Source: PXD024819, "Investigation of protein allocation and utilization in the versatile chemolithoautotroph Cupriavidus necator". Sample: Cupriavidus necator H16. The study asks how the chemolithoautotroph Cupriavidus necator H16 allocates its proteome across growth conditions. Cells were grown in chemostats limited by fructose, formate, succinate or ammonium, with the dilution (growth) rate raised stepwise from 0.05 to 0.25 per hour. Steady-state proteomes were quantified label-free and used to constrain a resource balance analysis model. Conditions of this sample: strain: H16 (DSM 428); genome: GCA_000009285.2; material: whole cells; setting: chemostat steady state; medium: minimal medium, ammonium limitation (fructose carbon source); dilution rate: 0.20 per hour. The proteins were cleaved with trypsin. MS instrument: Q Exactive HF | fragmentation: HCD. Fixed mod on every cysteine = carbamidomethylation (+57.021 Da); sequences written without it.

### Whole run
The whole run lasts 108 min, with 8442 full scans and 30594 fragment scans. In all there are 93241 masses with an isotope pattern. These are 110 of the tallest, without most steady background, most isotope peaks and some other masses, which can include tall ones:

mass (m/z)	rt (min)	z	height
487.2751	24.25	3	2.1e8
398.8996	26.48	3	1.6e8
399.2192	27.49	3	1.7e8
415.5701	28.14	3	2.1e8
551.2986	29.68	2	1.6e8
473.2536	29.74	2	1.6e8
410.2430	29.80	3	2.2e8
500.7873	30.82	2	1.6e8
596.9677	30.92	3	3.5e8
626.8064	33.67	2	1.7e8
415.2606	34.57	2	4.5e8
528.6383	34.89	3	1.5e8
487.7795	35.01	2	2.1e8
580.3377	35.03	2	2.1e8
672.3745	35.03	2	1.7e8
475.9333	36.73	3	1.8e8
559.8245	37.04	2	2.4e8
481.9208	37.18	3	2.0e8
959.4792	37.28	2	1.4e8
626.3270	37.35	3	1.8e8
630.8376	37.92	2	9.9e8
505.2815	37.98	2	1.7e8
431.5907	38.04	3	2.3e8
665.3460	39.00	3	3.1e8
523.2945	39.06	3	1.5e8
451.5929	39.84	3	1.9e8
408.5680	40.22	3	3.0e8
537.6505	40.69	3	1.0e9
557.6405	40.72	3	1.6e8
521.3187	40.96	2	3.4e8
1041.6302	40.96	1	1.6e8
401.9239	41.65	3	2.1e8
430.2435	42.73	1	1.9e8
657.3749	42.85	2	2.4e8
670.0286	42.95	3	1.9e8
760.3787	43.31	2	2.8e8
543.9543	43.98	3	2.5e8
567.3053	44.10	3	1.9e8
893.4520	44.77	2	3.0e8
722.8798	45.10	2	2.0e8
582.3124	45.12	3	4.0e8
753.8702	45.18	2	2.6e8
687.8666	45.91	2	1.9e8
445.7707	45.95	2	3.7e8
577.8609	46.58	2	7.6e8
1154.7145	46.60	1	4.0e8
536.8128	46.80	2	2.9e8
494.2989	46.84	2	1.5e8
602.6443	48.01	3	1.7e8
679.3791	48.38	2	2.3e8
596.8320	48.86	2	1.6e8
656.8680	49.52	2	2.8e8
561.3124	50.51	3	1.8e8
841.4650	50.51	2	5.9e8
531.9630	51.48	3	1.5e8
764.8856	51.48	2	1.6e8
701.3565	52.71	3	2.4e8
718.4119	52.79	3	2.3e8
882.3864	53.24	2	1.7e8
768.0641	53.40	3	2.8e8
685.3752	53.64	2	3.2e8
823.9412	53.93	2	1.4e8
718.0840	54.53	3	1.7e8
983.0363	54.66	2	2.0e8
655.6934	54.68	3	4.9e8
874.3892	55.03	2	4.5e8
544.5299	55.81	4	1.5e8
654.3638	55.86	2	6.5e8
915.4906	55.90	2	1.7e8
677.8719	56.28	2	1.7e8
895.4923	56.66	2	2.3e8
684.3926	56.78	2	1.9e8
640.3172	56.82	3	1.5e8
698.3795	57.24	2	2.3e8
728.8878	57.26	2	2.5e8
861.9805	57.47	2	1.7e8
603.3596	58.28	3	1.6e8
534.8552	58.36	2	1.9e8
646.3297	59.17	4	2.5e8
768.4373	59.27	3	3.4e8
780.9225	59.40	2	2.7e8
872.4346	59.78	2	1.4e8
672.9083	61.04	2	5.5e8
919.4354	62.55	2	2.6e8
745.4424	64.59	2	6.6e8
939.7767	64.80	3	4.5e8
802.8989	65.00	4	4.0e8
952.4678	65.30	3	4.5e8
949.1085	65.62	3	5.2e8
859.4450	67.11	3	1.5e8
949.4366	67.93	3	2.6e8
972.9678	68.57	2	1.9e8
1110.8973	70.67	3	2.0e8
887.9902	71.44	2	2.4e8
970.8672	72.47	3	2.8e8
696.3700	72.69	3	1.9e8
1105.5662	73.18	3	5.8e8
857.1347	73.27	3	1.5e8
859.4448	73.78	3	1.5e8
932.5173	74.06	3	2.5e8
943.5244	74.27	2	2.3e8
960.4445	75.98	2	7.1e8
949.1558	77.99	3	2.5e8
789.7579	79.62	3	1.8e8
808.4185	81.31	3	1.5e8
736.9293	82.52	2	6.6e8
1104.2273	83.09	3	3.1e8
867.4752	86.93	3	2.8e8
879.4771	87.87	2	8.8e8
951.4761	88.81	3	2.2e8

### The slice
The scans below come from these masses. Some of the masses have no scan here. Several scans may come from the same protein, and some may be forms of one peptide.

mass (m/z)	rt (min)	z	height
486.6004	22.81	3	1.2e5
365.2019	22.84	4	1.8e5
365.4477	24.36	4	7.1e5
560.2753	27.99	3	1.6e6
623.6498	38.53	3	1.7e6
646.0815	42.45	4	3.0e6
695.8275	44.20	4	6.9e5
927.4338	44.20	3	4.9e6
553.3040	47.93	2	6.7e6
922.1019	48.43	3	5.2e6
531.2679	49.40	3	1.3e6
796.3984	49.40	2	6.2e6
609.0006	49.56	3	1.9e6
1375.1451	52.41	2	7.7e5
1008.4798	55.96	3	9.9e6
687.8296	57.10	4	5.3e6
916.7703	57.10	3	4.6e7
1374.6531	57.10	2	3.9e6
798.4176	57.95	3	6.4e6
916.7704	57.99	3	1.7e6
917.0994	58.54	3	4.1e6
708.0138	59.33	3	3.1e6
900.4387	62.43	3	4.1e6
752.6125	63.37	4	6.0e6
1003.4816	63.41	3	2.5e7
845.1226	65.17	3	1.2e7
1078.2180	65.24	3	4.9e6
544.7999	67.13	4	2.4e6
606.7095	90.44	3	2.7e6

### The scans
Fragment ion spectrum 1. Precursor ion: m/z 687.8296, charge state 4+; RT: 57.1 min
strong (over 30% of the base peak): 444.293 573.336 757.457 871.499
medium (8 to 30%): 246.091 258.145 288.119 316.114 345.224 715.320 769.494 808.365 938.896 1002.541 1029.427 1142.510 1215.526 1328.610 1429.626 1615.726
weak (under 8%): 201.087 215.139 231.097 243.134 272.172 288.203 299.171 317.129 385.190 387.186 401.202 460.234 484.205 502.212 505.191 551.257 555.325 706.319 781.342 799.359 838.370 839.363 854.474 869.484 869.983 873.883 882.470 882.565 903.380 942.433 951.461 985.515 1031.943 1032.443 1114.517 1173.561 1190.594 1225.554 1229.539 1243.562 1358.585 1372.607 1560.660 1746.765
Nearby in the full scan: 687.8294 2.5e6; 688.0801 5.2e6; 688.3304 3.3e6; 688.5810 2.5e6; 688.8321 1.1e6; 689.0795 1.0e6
Top hit: SVAEDYLGGHGEITEGMMNAIEVGIR
Certainty: 99%
Other candidates: none
From: NAD-reducing hydrogenase HoxS subunit beta (hoxH, P22320)
Interpreted peaks:
ion	m/z
int(AE)	201.087
int(IT)	215.139
int(TE)	231.097
int(EI)	243.134
int(MN)	246.091
b3	258.145
int(TEG)	288.119
y2	288.203
int(NAI)	299.171
int(AED)	316.114
int(MNA)	317.129
y3	345.224
b4	387.186
int(GEIT)	401.202
y4	444.293
b5-18	484.205
b5	502.212
y5-18	555.325
y5	573.336
y7	757.457
b16-18^2	799.359
b16^2	808.365
y8-17	854.474
y8	871.499
b17^2	873.883
y9-17	985.515
y9	1002.541
b20^2	1031.943
b20^2 M+1	1032.443
y11	1190.594
b12	1215.526
b13	1328.610
b16	1615.726
b17	1746.765

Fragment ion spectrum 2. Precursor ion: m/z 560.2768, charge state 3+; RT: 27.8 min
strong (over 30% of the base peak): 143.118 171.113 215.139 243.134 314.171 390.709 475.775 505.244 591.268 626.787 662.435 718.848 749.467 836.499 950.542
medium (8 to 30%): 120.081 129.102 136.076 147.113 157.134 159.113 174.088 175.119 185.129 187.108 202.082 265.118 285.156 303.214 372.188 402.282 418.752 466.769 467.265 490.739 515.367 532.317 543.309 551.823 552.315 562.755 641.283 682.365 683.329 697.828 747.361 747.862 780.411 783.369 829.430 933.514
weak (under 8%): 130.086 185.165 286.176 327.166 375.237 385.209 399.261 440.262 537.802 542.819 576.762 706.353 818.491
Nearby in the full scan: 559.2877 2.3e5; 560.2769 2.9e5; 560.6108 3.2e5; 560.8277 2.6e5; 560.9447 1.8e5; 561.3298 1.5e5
Top hit: IEAIAGN[Deamidated]GGN[Deamidated]GSASFRR
Certainty: 98%
Other candidates: none
From: GTPase Obg (obg, Q0K6P6)
Interpreted peaks:
ion	m/z
imm F	120.081
y1	175.119
a2	215.139
b2	243.134
a3	286.176
b3	314.171
int(EAIA)	385.209
y7^2	390.709
y10^2	505.244
y11^2	562.755
y12^2	591.268
y13^2	626.787
y14^2	683.329
y15^2	718.848
y7	780.411
y16^2	783.369

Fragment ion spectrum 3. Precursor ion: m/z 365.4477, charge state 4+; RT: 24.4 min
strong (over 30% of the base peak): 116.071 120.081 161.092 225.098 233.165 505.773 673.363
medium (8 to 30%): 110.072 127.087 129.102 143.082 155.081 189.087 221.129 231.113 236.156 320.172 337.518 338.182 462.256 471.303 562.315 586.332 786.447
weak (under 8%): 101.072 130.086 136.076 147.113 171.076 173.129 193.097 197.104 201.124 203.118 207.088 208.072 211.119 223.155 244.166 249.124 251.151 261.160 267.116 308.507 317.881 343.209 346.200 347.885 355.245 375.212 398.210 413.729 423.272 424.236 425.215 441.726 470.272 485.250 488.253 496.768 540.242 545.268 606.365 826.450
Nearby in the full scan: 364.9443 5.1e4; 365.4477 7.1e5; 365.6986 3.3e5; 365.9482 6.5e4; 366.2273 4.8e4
Top hit: STFISHISN[Deamidated]ARPK
Certainty: 99%
Other candidates: none
From: GTPase Obg (obg, Q0K6P6)
Interpreted peaks:
ion	m/z
imm H	110.072
imm F	120.081
y1-18	129.102
y1-17	130.086
y1	147.113
a2	161.092
b2-18	171.076
int(IS-28)	173.129
b2	189.087
int(SH-28)	197.104
int(IS)	201.124
int(SH-18)	207.088
int(TF-28)	221.129
int(HI-28)	223.155
int(SH)	225.098
int(TF-18)	231.113
int(FI-28)	233.165
y4^2	236.156
y2	244.166
int(TF)	249.124
int(HI)	251.151
int(FI)	261.160
y8^3	308.507
int(ISH-18)	320.172
y9^3	337.518
int(ISH)	338.182
y10^3	375.212
y11^3	424.236
int(SHIS)	425.215
y8^2	462.256
y4	471.303
int(FISH)	485.250
y9-18^2	496.768
y9^2	505.773
y10^2	562.315
y5	586.332
y6	673.363
y7	786.447

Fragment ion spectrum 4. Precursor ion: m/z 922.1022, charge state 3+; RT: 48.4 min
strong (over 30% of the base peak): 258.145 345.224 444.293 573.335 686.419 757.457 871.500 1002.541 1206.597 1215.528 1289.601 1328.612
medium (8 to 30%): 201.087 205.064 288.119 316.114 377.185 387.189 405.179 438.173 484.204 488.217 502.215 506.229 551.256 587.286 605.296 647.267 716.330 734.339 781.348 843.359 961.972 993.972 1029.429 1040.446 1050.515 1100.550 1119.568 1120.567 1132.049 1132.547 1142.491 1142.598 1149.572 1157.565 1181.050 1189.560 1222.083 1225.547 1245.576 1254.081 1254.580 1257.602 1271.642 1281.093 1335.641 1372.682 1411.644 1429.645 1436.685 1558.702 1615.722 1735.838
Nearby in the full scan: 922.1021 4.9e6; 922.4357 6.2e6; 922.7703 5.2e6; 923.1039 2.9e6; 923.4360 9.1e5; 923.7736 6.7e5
Relative to scan 1, this peptide measures about 16.00 Da heavier. Recurring here: scan 1's b13, b16, y3, y4, y5, y7, y8 and y9. Moved by the same mass: scan 1's y11 to 1206.597.
Top hit: SVAEDYLGGHGEITEGM[Oxidation]MNAIEVGIR
Certainty: 95%
Other candidates: none
From: NAD-reducing hydrogenase HoxS subunit beta (hoxH, P22320)
Interpreted peaks:
ion	m/z
int(AE)	201.087
int(GM[Oxidation])	205.064
b3	258.145
int(TEG)	288.119
int(AED)	316.114
y3	345.224
b4	387.189
y4	444.293
b5-18	484.204
b5	502.215
b10-18^2	506.229
y5	573.335
b6-18	647.267
y6	686.419
y7	757.457
y8	871.500
y19-64^2	961.972
y19^2	993.972
y9	1002.541
y20^2	1050.515
y21^2	1132.049
y10-17	1132.547
y11-64	1142.598
y10	1149.572
y22-64^2	1157.565
y22-17^2	1181.050
y22^2	1189.560
y11	1206.597
b12	1215.528
y23-64^2	1222.083
y23-17^2	1245.576
y23^2	1254.081
y23^2 M+1	1254.580
y24-64^2	1257.602
y12-64	1271.642
y24-17^2	1281.093
y24^2	1289.601
b13	1328.612
y12	1335.641
y13-64	1372.682
b14-18	1411.644
y13	1436.685
b15	1558.702
b16	1615.722
y16	1735.838

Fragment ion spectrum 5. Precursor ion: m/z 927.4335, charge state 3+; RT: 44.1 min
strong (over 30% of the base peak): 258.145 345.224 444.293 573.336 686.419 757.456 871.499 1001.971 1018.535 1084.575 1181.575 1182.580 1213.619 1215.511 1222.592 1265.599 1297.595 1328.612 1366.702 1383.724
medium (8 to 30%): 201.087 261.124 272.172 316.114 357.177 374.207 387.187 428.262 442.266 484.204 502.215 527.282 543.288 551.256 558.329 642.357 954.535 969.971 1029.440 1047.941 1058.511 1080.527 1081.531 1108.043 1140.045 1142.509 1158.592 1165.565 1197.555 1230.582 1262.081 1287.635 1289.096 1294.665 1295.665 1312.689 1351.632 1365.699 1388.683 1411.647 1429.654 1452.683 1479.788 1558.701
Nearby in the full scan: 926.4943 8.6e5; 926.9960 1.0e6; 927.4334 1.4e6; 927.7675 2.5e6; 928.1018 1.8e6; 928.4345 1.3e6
Relative to scan 4, the neutral mass is about 15.99 Da heavier. Recurring here: that scan's b13, b15, y3, y4, y5, y6, y7 and y8. Moved by the same mass: scan 4's y9 to 1018.535, y10 to 1165.565, y11 to 1222.592, y12 to 1351.632, y13 to 1452.683.
Top hit: SVAEDYLGGHGEITEGM[Oxidation]M[Oxidation]NAIEVGIR
Certainty: 99%
Other candidates: none
From: NAD-reducing hydrogenase HoxS subunit beta (hoxH, P22320)
Interpreted peaks:
ion	m/z
int(AE)	201.087
b3	258.145
int(AED)	316.114
y3	345.224
b4	387.187
y4	444.293
b5-18	484.204
b5	502.215
y5	573.336
y6	686.419
y7	757.456
y8	871.499
y9-64	954.535
y19-64^2	969.971
y19^2	1001.971
y9	1018.535
b20^2	1047.941
y20^2	1058.511
y21-64^2	1108.043
y21^2	1140.045
y11-64	1158.592
y10	1165.565
y22^2	1197.555
y11	1222.592
y23^2	1262.081
y24-64^2	1265.599
y12-64	1287.635
y24^2	1297.595
b13	1328.612
y12	1351.632
y13-64	1388.683
b14-18	1411.647
b14	1429.654
y13	1452.683
b15	1558.701
Probably co-isolated: YPIIAITGSSGAGTTSVTR/2 at m/z 926.49, with b2 261.124, b3 374.207, b5 558.329, y12 1080.527, y13 1181.575, y14 1294.665, y15 1365.699

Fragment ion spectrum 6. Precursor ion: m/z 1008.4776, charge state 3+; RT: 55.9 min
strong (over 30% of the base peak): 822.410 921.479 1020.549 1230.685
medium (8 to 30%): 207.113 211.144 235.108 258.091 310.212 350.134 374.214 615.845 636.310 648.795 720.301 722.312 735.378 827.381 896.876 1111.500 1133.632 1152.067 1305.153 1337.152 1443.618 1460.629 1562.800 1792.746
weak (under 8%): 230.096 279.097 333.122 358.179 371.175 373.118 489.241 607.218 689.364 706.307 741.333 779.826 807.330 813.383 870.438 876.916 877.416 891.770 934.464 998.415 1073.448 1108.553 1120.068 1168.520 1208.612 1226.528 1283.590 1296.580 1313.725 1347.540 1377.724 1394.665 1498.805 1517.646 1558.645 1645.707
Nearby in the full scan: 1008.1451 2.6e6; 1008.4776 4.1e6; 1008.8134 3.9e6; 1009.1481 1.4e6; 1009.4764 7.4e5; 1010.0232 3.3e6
Top hit: AYDPCLSCATHALGQM[Oxidation]PLVVSVFDAAGR isolated at M+1
Certainty: 99%
Other candidates: none
From: NAD-reducing hydrogenase HoxS subunit beta (hoxH, P22320)
Interpreted peaks:
ion	m/z
a2	207.113
int(PL)	211.144
int(PC-28)	230.096
b2	235.108
int(PC)	258.091
int(YD)	279.097
int(PLV)	310.212
int(CAT)	333.122
b3	350.134
int(M[Oxidation]PL)	358.179
int(PCL)	371.175
int(DPC)	373.118
y4	374.214
y5	489.241
b5	607.218
y12^2	615.845
y6	636.310
y13^2	689.364
b6	720.301
y7	735.378
b7	807.330
y8	822.410
y25^3	891.770
b16^2	896.876
y9	921.479
y10	1020.549
y21^2	1108.553
y22-64^2	1120.068
y11	1133.632
y22^2	1152.067
y23^2	1208.612
y12	1230.685
y25-64^2	1305.153
y13-64	1313.725
y25^2	1337.152
b12	1347.540
y13	1377.724
y26^2	1394.665
b13	1460.629
y15-64	1498.805
b14	1517.646
y15	1562.800
b15	1645.707
b16	1792.746

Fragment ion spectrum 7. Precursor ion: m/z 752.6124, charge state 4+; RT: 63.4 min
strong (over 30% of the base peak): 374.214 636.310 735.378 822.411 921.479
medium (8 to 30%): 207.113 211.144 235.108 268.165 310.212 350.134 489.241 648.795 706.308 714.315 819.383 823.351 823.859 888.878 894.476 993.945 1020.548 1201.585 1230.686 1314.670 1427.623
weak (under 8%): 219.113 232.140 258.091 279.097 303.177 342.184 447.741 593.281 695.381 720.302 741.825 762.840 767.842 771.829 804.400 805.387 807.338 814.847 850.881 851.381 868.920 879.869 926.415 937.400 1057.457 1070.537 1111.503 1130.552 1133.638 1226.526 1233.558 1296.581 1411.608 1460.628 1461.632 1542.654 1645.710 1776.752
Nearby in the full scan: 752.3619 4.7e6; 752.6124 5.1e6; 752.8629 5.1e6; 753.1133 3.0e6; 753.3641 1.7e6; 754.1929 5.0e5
Top hit: AYDPCLSCATHALGQMPLVVSVFDAAGR isolated at M+1
Certainty: 99%
Other candidates: none
From: NAD-reducing hydrogenase HoxS subunit beta (hoxH, P22320)
Interpreted peaks:
ion	m/z
a2	207.113
int(PL)	211.144
y2	232.140
b2	235.108
int(PC)	258.091
int(YD)	279.097
y3	303.177
int(PLV)	310.212
int(MPL)	342.184
b3	350.134
y4	374.214
y5	489.241
y6	636.310
b6	720.302
y7	735.378
y8-18	804.400
y8-17	805.387
b7	807.338
b15-17^2	814.847
y8	822.411
b15^2	823.351
b15^2 M+1	823.859
b16-18^2	879.869
b16^2	888.878
y9	921.479
b17^2	937.400
b18^2	993.945
y10	1020.548
y11	1133.638
y12	1230.686
b13	1460.628
b13 M+1	1461.632
b15	1645.710
b16	1776.752

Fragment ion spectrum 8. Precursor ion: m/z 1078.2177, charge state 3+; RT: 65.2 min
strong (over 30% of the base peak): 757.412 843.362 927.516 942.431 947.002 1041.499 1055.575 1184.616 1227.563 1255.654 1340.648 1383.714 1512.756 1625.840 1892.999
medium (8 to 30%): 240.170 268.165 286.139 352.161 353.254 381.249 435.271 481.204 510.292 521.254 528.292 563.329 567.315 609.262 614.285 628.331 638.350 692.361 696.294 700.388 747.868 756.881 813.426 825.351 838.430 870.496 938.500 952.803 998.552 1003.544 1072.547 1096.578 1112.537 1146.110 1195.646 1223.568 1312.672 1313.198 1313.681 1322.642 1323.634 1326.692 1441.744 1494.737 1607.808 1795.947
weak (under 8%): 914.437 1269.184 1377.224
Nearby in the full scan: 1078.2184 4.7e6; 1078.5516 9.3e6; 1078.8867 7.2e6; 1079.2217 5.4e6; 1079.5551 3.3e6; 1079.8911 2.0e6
Top hit: VDHEQSFVVADIPGLIEGAAEGAGLGHQFLR
Certainty: 99%
Other candidates: none
From: GTPase Obg (obg, Q0K6P6)
Interpreted peaks:
ion	m/z
int(IPG)	268.165
int(VAD)	286.139
b3	352.161
int(IPGL)	381.249
y3	435.271
b4	481.204
int(PGLIE)	510.292
b9^2	521.254
y10^2	528.292
y4	563.329
int(PGLIEG)	567.315
b5	609.262
b11^2	614.285
y12^2	628.331
y14^2	692.361
b6	696.294
y5	700.388
b14^2	747.868
y15^2	756.881
y6	757.412
y16^2	813.426
b7-18	825.351
b7	843.362
y7	870.496
a8	914.437
y8	927.516
b8	942.431
y19^2	947.002
y9	998.552
y20^2	1003.544
b9	1041.499
y10	1055.575
precursor-17^3	1072.547
y22^2	1096.578
b10	1112.537
y23^2	1146.110
y11	1184.616
y24^2	1195.646
b11	1227.563
y12	1255.654
y25^2	1269.184
b12-18	1322.642
y13	1326.692
b12	1340.648
y14	1383.714
y15	1512.756
b15	1607.808
y16	1625.840
y18	1795.947
y19	1892.999

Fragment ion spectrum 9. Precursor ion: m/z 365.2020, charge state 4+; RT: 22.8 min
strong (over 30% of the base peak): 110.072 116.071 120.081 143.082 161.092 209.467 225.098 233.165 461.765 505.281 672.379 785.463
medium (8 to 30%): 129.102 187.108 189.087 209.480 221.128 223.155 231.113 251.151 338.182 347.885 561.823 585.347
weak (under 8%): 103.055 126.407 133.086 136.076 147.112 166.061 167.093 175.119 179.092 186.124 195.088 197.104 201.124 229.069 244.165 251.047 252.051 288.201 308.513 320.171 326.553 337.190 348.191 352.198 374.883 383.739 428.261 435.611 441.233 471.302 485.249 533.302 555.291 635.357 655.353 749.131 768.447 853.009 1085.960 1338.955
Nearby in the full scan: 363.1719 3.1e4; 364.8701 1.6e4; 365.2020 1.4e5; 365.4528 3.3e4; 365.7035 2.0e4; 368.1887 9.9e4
Relative to scan 3, this peptide measures about 0.98 Da lighter. The peaks in common include scan 3's b2, y1, y2 and y4. Shifted by that mass, divided by the ion's charge: that scan's y5 to 585.347, y6 to 672.379, y7 to 785.463, y8^2 to 461.765, y9^2 to 505.281.
Top hit: STFISHISNARPK
Certainty: 99%
Other candidates: none
From: GTPase Obg (obg, Q0K6P6)
Interpreted peaks:
ion	m/z
imm H	110.072
imm F	120.081
y1-18	129.102
y1	147.112
a2	161.092
b2	189.087
int(SH-28)	197.104
int(IS)	201.124
int(HI-28)	223.155
int(SH)	225.098
y2	244.165
int(HI)	251.151
int(ISH-18)	320.171
y9^3	337.190
int(ISH)	338.182
int(FIS)	348.191
y10^3	374.883
y8^2	461.765
y4	471.302
int(FISH)	485.249
y9^2	505.281
y10^2	561.823
y5	585.347
y11^2	635.357
y6-17	655.353
y6	672.379
y7	785.463

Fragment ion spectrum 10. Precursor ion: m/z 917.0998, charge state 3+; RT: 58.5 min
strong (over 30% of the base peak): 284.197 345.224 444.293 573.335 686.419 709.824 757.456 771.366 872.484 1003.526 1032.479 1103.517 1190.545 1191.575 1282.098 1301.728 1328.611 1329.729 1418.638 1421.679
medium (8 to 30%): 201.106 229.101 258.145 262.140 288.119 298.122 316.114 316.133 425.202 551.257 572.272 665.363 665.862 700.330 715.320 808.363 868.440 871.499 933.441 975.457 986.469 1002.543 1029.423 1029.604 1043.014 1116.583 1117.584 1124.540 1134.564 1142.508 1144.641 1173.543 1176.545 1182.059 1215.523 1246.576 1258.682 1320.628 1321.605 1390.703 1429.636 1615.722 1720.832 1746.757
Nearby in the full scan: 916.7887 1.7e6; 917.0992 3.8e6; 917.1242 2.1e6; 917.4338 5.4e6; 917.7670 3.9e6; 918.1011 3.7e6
Against scan 1, this peptide measures about 0.99 Da heavier. The peaks in common include that scan's b13, b16, b16^2, b17, y3, y4, y5 and y7. Moved by the same mass: scan 1's y8 to 872.484, y9 to 1003.526, y11 to 1191.575.
Top hit: SVAEDYLGGHGEITEGMMN[Deamidated]AIEVGIR
Certainty: 99%
Other candidates: none
From: NAD-reducing hydrogenase HoxS subunit beta (hoxH, P22320)
Interpreted peaks:
ion	m/z
b3	258.145
int(TEG)	288.119
int(AED)	316.114
y3	345.224
y4	444.293
y5	573.335
y6	686.419
y7	757.456
b16^2	808.363
y8	872.484
y19^2	986.469
y9	1003.526
y20^2	1043.014
y21^2	1124.540
y10	1134.564
y22-17^2	1173.543
y22^2	1182.059
y11	1191.575
b12	1215.523
y23^2	1246.576
y24^2	1282.098
y12	1320.628
b13	1328.611
y13	1421.679
b16	1615.722
y16	1720.832
b17	1746.757

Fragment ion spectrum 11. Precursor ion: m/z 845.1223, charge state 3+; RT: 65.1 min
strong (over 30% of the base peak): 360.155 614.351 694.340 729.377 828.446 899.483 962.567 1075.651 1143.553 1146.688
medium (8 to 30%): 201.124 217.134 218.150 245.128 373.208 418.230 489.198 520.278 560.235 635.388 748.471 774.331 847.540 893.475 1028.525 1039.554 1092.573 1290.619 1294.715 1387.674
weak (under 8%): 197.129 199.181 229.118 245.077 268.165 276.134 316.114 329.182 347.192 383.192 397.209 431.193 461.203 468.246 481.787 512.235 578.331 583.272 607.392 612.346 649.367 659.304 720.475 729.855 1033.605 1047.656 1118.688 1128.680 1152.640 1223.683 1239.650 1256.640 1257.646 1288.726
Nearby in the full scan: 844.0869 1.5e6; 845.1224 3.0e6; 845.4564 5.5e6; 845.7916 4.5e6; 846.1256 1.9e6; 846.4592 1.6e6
Top hit: TGLLLHIVDLAPFDEAVDPVAEAK
Certainty: 99%
Other candidates: none
From: GTPase Obg (obg, Q0K6P6)
Interpreted peaks:
ion	m/z
int(PV)	197.129
y2-17	201.124
int(PF-28)	217.134
y2	218.150
int(DL)	229.118
int(DE)	245.077
int(PF)	245.128
int(PVA)	268.165
int(DEA)	316.114
y3-18	329.182
y3	347.192
int(PFD)	360.155
int(AVDP)	383.192
int(DLAP)	397.209
y4	418.230
int(APFD)	431.193
int(PVAEA)	468.246
b9^2	481.787
int(PFDE)	489.198
int(PFDEA)	560.235
a6	607.392
y6	614.351
b6	635.388
int(PFDEAV)	659.304
y13^2	694.340
a7	720.475
y7	729.377
y14^2	729.855
b7	748.471
y8	828.446
b8	847.540
y9	899.483
b9	962.567
y10	1028.525
a10	1047.656
b10	1075.651
a11	1118.688
b11-18	1128.680
y11	1143.553
b11	1146.688
y12	1290.619
y13	1387.674
Probably co-isolated: LILSGFHEAALAAFGAAPYIFPEK/3 at m/z 845.12, with y3 373.208, y4 520.278, y7 893.475, b10 1039.554, y10 1092.573, b11 1152.640, b12 1223.683, b13 1294.715

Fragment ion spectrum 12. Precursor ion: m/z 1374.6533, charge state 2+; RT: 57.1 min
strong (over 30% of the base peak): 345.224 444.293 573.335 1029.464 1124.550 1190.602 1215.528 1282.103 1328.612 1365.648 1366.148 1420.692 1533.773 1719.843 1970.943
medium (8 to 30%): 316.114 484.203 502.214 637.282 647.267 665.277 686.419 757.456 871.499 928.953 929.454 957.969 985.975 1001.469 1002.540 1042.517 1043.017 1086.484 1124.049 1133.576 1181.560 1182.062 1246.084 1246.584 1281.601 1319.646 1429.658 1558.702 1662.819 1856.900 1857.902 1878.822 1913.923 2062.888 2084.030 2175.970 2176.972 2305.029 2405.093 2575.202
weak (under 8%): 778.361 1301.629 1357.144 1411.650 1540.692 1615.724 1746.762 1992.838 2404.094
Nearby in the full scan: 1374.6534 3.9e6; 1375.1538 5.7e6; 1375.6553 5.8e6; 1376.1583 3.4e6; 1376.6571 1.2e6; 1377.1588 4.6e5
Same neutral mass as scan 1, at another charge and at about the same time. Shared peaks include scan 1's b17, y3, y4, y5, y7, y8, y9 and y11.
Top hit: SVAEDYLGGHGEITEGMMNAIEVGIR
Certainty: 99%
Other candidates: none
From: NAD-reducing hydrogenase HoxS subunit beta (hoxH, P22320)
Interpreted peaks:
ion	m/z
int(AED)	316.114
y3	345.224
y4	444.293
b5-18	484.203
b5	502.214
y5	573.335
a6	637.282
b6-18	647.267
b6	665.277
y6	686.419
y7	757.456
b7	778.361
y8	871.499
y17^2	928.953
y17^2 M+1	929.454
y19^2	985.975
a10	1001.469
y9	1002.540
b10	1029.464
y20^2	1042.517
y20^2 M+1	1043.017
b11	1086.484
y21^2	1124.049
y21^2 M+1	1124.550
y10	1133.576
y22^2	1181.560
y22^2 M+1	1182.062
y11	1190.602
b12	1215.528
y23^2	1246.084
y23^2 M+1	1246.584
y24^2	1281.601
y24^2 M+1	1282.103
y12-18	1301.629
y12	1319.646
b13	1328.612
precursor-18^2	1365.648
precursor-17^2	1366.148
b14-18	1411.650
y13	1420.692
b14	1429.658
y14	1533.773
b15-18	1540.692
b15	1558.702
b16	1615.724
y15	1662.819
y16	1719.843
b17	1746.762
y17	1856.900
y17 M+1	1857.902
y18	1913.923
y19	1970.943
b20	2062.888
y20	2084.030
b21	2175.970
b21 M+1	2176.972
b22	2305.029
b23	2404.094
b23 M+1	2405.093

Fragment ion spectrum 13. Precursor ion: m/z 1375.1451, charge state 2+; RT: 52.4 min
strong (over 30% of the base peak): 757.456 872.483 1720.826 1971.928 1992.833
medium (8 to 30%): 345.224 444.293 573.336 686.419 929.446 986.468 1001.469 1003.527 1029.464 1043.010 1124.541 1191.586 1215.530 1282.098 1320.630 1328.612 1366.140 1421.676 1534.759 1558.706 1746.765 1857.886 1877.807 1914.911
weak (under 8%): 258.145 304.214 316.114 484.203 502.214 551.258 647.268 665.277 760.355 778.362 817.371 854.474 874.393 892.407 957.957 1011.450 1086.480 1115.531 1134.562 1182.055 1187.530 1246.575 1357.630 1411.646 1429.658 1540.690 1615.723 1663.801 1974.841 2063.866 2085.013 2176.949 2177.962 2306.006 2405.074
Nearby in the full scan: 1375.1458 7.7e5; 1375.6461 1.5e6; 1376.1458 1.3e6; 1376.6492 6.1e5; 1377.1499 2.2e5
The same neutral mass as scan 10, in a different charge state, but 6 min earlier. The peaks in common include scan 10's y13, y16, y19^2, y20^2, y21^2, y22^2, y23^2 and y24^2.
Top hit: SVAEDYLGGHGEITEGMMN[Deamidated]AIEVGIR
Certainty: 99%
Other candidates: none
From: NAD-reducing hydrogenase HoxS subunit beta (hoxH, P22320)
Interpreted peaks:
ion	m/z
b3	258.145
int(AED)	316.114
y3	345.224
y4	444.293
b5-18	484.203
b5	502.214
y5	573.336
b6-18	647.268
b6	665.277
y6	686.419
y7	757.456
b7-18	760.355
b7	778.362
b8-18	817.371
y8-18	854.474
y8	872.483
b9-18	874.393
b9	892.407
y17^2	929.446
y18^2	957.957
y19^2	986.468
a10	1001.469
y9	1003.527
b10-18	1011.450
b10	1029.464
y20^2	1043.010
b11	1086.480
y21-18^2	1115.531
y21^2	1124.541
y10	1134.562
y22^2	1182.055
a12	1187.530
y11	1191.586
b12	1215.530
y23^2	1246.575
y24^2	1282.098
y12	1320.630
b13	1328.612
precursor-18^2	1366.140
b14-18	1411.646
y13	1421.676
b14	1429.658
y14	1534.759
b15-18	1540.690
b15	1558.706
b16	1615.723
y15	1663.801
y16	1720.826
b17	1746.765
y17	1857.886
b18	1877.807
y18	1914.911
y19	1971.928
b19	1992.833
b20	2063.866
y20	2085.013
b21	2176.949
b21 M+1	2177.962
b22	2306.006
b23	2405.074

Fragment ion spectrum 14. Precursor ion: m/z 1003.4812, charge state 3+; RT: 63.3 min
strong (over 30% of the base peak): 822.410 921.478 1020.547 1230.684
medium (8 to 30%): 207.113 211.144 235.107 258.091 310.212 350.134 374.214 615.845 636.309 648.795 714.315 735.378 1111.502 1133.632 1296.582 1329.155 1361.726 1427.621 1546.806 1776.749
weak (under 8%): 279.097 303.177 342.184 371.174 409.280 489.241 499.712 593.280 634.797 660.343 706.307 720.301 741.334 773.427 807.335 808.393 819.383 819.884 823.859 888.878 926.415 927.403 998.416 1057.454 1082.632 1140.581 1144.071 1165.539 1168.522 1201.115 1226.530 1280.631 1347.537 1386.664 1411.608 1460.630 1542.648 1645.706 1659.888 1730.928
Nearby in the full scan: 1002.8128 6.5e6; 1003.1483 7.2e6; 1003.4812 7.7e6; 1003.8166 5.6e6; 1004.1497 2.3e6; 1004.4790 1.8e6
Top hit: AYDPCLSCATHALGQMPLVVSVFDAAGR isolated at M+2
Certainty: 99%
Other candidates: none
From: NAD-reducing hydrogenase HoxS subunit beta (hoxH, P22320)
Interpreted peaks:
ion	m/z
a2	207.113
int(PL)	211.144
b2	235.107
int(PC)	258.091
int(YD)	279.097
y3	303.177
int(PLV)	310.212
int(MPL)	342.184
b3	350.134
int(PCL)	371.174
y4	374.214
int(PLVV)	409.280
y5	489.241
y12^2	615.845
y6	636.309
b6	720.301
y7	735.378
b7	807.335
y8	822.410
b16^2	888.878
y9	921.478
y10	1020.547
y11	1133.632
y22^2	1144.071
y12	1230.684
y24^2	1280.631
y25^2	1329.155
b12	1347.537
y13	1361.726
y26^2	1386.664
b13	1460.630
y15	1546.806
b15	1645.706
y16	1659.888
y17	1730.928
b16	1776.749

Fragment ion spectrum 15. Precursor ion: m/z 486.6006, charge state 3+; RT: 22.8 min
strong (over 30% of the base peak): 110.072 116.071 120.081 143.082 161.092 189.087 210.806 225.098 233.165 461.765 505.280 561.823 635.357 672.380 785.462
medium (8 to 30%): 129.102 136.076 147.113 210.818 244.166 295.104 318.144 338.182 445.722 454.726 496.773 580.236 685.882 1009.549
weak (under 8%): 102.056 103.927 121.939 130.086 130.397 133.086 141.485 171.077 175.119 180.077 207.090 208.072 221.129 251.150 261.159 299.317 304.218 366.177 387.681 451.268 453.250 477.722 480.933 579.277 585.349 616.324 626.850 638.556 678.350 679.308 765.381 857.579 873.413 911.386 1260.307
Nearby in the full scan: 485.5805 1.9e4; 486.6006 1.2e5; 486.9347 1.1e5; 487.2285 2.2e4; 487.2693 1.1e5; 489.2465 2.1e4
Same neutral mass as scan 9, at another charge and at about the same time. The peaks in common include that scan's y2, y5, y6, y7, y8^2, y9^2, y10^2 and y11^2.
Top hit: STFISHISNARPK
Certainty: 99%
Other candidates: none
From: GTPase Obg (obg, Q0K6P6)
Interpreted peaks:
ion	m/z
imm H	110.072
imm F	120.081
y1-18	129.102
y1-17	130.086
y1	147.113
a2	161.092
b2-18	171.077
b2	189.087
int(SH-18)	207.090
int(SH)	225.098
int(FI-28)	233.165
y2	244.166
int(HI)	251.150
int(FI)	261.159
b3-18	318.144
int(ISH)	338.182
int(ISHI)	451.268
y8-17^2	453.250
y8^2	461.765
y9^2	505.280
y10^2	561.823
y5	585.349
y11-17^2	626.850
y11^2	635.357
y6	672.380
y12^2	685.882
y7	785.462
y9	1009.549

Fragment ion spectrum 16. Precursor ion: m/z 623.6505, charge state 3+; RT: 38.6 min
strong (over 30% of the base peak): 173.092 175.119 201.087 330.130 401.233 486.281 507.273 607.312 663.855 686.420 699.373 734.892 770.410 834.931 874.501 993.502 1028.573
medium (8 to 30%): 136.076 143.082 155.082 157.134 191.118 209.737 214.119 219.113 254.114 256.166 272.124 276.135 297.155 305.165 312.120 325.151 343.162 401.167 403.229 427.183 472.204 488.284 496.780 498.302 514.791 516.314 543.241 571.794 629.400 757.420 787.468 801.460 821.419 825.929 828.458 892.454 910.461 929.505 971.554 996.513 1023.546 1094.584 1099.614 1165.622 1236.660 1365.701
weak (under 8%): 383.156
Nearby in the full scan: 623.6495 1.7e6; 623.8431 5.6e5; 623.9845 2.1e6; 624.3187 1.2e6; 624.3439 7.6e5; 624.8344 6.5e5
Top hit: AEEAAALAEPDIRLDER
Certainty: 99%
Other candidates: none
From: GTPase Obg (obg, Q0K6P6)
Interpreted peaks:
ion	m/z
int(AA)	143.082
a2	173.092
y1	175.119
b2	201.087
int(AAA)	214.119
int(EAA-18)	254.114
int(AAL)	256.166
int(EAA)	272.124
b3-18	312.120
b3	330.130
int(EAAA)	343.162
b4-18	383.156
b4	401.167
y6^2	401.233
b5	472.204
int(DIRL)	498.302
y8^2	507.273
b6	543.241
y9^2	571.794
y10^2	607.312
y11^2	663.855
y12^2	699.373
y13^2	734.892
y14^2	770.410
y6	801.460
y15-18^2	825.929
y15^2	834.931
y8-17	996.513

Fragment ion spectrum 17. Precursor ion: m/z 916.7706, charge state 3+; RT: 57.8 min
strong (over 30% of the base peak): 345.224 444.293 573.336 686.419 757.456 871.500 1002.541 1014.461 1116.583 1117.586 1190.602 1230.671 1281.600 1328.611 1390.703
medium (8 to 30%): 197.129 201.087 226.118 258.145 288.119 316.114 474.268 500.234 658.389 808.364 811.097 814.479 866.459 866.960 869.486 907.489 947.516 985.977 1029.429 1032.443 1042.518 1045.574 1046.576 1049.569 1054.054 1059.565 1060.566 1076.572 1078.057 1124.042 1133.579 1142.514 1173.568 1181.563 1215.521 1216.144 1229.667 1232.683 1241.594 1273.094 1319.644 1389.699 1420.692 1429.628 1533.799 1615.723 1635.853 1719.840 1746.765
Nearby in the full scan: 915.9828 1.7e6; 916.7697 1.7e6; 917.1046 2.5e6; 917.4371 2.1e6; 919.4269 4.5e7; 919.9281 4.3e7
The same neutral mass as scan 1, in a different charge state. Shared peaks include that scan's b17, y3, y4, y5, y7, y8, y9 and y11.
Top hit: SVAEDYLGGHGEITEGMMNAIEVGIR
Certainty: 99%
Other candidates: none
From: NAD-reducing hydrogenase HoxS subunit beta (hoxH, P22320)
Interpreted peaks:
ion	m/z
int(AE)	201.087
b3	258.145
int(TEG)	288.119
int(AED)	316.114
y3	345.224
y4	444.293
y5	573.336
y6	686.419
y7	757.456
b16^2	808.364
y8	871.500
y19^2	985.977
y9	1002.541
y20^2	1042.518
y21^2	1124.042
y10	1133.579
y11-17	1173.568
y22^2	1181.563
y11	1190.602
b12	1215.521
y24-17^2	1273.094
y24^2	1281.600
y12	1319.644
b13	1328.611
y13	1420.692
b16	1615.723
y16	1719.840
b17	1746.765

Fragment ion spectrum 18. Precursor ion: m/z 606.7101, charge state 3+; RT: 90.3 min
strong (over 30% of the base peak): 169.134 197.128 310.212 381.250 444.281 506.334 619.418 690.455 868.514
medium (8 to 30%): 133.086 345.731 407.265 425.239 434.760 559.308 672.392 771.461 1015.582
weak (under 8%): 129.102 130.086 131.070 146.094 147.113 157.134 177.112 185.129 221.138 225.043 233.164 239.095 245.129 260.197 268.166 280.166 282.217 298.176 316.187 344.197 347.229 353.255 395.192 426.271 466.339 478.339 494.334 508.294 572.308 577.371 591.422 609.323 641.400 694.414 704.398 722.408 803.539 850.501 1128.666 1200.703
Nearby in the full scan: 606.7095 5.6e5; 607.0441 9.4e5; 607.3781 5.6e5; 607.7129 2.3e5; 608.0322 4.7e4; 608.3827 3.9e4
Top hit: no peptide assigned

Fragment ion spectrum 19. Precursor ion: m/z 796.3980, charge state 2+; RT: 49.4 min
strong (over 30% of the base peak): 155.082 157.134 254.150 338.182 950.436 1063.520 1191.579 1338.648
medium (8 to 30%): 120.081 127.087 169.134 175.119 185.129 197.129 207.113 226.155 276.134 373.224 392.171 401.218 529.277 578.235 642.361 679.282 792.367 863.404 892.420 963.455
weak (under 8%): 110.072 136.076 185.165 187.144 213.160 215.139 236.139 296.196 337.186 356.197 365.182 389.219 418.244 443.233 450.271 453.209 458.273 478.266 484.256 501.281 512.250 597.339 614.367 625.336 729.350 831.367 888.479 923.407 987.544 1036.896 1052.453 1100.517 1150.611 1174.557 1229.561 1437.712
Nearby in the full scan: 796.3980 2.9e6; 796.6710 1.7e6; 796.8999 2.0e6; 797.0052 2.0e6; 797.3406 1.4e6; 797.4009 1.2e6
Top hit: GPVFQISALTGEGCR
Certainty: 99%
Other candidates: none
From: GTPase Obg (obg, Q0K6P6)
Interpreted peaks:
ion	m/z
imm F	120.081
a2	127.087
b2	155.082
int(AL-28)	157.134
int(PV-28)	169.134
y1	175.119
int(AL)	185.129
int(LT-28)	187.144
int(PV)	197.129
int(LT)	215.139
a3	226.155
b3-18	236.139
b3	254.150
int(FQ)	276.134
a4	373.224
int(FQI)	389.219
y3	392.171
b4	401.218
a5	501.281
b5-17	512.250
b5	529.277
y5	578.235
a6	614.367
b6-17	625.336
b6	642.361
y6	679.282
y7	792.367
y8	863.404
y9	950.436
y10	1063.520
y11-17	1174.557
y11	1191.579
y12	1338.648
y13	1437.712
Probably co-isolated: VIVEYVDTLTPVSR/2 at m/z 795.94, with b2 213.160, y4 458.273, y8 888.479, y9 987.544, y10 1150.611

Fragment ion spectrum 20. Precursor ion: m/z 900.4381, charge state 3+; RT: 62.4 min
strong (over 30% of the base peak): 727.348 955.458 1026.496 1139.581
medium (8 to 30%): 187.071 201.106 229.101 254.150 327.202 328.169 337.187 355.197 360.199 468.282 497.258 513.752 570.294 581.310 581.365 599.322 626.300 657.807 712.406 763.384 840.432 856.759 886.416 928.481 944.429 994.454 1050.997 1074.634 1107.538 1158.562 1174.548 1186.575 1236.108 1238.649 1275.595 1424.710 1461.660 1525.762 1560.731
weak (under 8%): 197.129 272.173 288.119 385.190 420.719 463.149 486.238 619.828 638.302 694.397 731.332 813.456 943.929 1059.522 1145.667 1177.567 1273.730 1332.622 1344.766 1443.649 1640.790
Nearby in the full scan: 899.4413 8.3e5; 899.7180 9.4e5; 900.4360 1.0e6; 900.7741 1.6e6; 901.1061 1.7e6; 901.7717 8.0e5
Top hit: MPVGTLITDMDTGEVIADLTEHGQR
Certainty: 70%
Other candidates: PMVGTLITDMDTGEVIADLTEHGQR [30%]
The order of two neighbouring residues is in doubt.
From: GTPase Obg (obg, Q0K6P6), if the peptide is right
Interpreted peaks for the first candidate:
ion	m/z
int(GE)	187.071
int(PV)	197.129
a2	201.106
b2	229.101
int(PVG)	254.150
int(TGE)	288.119
b3	328.169
int(PVGT)	355.197
y3	360.199
b4	385.190
y7^2	420.719
int(TDMD)	463.149
int(PVGTL)	468.282
b5	486.238
y4	497.258
y9^2	513.752
y10^2	570.294
b6-18	581.310
int(PVGTLI)	581.365
b6	599.322
y11^2	619.828
y5	626.300
b7-18	694.397
b7	712.406
y6	727.348
y14^2	763.384
b8	813.456
y7	840.432
y24^3	856.759
y16^2	886.416
b9	928.481
y17^2	943.929
y17^2 M+1	944.429
y8	955.458
y18^2	994.454
y9	1026.496
y19^2	1050.997
b10	1059.522
y20^2	1107.538
y10	1139.581
b11	1174.548
y22-18^2	1177.567
y22^2	1186.575
y23^2	1236.108
y11	1238.649
b12	1275.595
b13	1332.622
y13	1424.710
b14-18	1443.649
b14	1461.660
y14	1525.762
b15	1560.731
y15	1640.790

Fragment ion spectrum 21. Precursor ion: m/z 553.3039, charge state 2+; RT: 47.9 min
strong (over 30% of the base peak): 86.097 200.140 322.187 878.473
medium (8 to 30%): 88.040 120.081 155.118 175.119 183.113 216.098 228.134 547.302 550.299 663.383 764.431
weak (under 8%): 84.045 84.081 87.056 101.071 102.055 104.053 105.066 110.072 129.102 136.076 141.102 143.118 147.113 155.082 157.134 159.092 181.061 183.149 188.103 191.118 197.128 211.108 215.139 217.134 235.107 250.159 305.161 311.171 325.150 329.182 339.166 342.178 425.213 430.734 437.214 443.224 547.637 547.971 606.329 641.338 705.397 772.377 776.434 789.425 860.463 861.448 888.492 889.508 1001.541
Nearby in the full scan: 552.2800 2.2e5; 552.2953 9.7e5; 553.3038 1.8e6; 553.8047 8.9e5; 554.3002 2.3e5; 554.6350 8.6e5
Top hit: NINTLIDFR
Certainty: 99%
Other candidates: none
From: GTPase Obg (obg, Q0K6P6)
Interpreted peaks:
ion	m/z
imm L/I	86.097
a1	87.056
imm D	88.040
imm F	120.081
y1	175.119
int(NT-28)	188.103
int(TL-18)	197.128
a2	200.140
b2-17	211.108
int(TL)	215.139
int(NT)	216.098
b2	228.134
y2-17	305.161
int(INT-18)	311.171
y2	322.187
b3-17	325.150
int(INT)	329.182
b3	342.178
b4-18	425.213
y7-18^2	430.734
y3	437.214
b4	443.224
y4	550.299
y5	663.383
y6	764.431
y7-18	860.463
y7-17	861.448
y7	878.473

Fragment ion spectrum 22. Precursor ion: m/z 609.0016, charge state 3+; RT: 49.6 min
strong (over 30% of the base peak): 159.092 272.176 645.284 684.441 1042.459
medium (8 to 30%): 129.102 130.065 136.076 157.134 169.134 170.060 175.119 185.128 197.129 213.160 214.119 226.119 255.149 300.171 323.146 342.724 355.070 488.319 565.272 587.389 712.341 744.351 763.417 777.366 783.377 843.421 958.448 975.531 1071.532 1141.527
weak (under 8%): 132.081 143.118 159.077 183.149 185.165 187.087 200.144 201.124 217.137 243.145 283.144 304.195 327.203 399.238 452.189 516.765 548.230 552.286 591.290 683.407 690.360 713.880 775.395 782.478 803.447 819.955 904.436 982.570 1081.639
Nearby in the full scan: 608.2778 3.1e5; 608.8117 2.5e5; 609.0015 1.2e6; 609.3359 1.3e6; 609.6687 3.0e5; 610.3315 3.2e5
Top hit: WLVLNKLDVVPEDER
Certainty: 99%
Other candidates: none
From: GTPase Obg (obg, Q0K6P6)
Interpreted peaks:
ion	m/z
imm W	159.092
y1	175.119
a2	272.176
b2	300.171
y5^2	323.146
int(VLN)	327.203
b3	399.238
y4	548.230
y5	645.284
y12^2	713.880
y6	744.351
y13^2	763.417
y14^2	819.955
y7	843.421
y8	958.448
b8	982.570
y9	1071.532
b9	1081.639

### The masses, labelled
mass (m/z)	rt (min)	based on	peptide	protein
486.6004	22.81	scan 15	STFISHISNARPK	obg
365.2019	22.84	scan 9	STFISHISNARPK	obg
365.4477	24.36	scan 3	STFISHISN[Deamidated]ARPK	obg
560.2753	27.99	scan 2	IEAIAGN[Deamidated]GGN[Deamidated]GSASFRR	obg
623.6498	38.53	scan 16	AEEAAALAEPDIRLDER	obg
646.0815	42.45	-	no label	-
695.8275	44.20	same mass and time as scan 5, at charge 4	SVAEDYLGGHGEITEGM[Oxidation]M[Oxidation]NAIEVGIR	hoxH
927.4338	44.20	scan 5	SVAEDYLGGHGEITEGM[Oxidation]M[Oxidation]NAIEVGIR	hoxH
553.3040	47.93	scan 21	NINTLIDFR	obg
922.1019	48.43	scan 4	SVAEDYLGGHGEITEGM[Oxidation]MNAIEVGIR	hoxH
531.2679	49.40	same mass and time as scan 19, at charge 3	GPVFQISALTGEGCR	obg
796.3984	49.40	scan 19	GPVFQISALTGEGCR	obg
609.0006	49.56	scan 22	WLVLNKLDVVPEDER	obg
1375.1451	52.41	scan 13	SVAEDYLGGHGEITEGMMN[Deamidated]AIEVGIR	hoxH
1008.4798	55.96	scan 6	AYDPCLSCATHALGQM[Oxidation]PLVVSVFDAAGR isolated at M+1	hoxH
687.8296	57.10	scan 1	SVAEDYLGGHGEITEGMMNAIEVGIR	hoxH
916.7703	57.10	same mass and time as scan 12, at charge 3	SVAEDYLGGHGEITEGMMNAIEVGIR	hoxH
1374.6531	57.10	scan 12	SVAEDYLGGHGEITEGMMNAIEVGIR	hoxH
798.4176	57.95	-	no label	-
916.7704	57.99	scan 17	SVAEDYLGGHGEITEGMMNAIEVGIR	hoxH
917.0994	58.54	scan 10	SVAEDYLGGHGEITEGMMN[Deamidated]AIEVGIR	hoxH
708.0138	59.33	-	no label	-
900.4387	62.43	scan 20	MPVGTLITDMDTGEVIADLTEHGQR (uncertain)	obg, if the peptide is right
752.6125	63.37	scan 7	AYDPCLSCATHALGQMPLVVSVFDAAGR isolated at M+1	hoxH
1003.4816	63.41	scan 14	AYDPCLSCATHALGQMPLVVSVFDAAGR isolated at M+2	hoxH
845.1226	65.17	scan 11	TGLLLHIVDLAPFDEAVDPVAEAK	obg
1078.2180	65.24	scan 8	VDHEQSFVVADIPGLIEGAAEGAGLGHQFLR	obg
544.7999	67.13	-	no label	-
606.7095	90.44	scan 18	no label	-

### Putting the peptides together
- Scans 1, 4, 5, 6, 7, 10, 12, 13, 14 and 17: 2 peptides of NAD-reducing hydrogenase HoxS subunit beta (hoxH, P22320). These scans cover residues 428-481 of its 488 residues.
- Scans 2, 3, 8, 9, 11, 15, 16, 19, 21 and 22: 8 peptides of GTPase Obg (obg, Q0K6P6). These scans cover residues 9-25, 52-60, 173-185, 203-233, 238-261, 280-294, 309-323 and 338-354 of its 365 residues. Scan 20 may belong here too.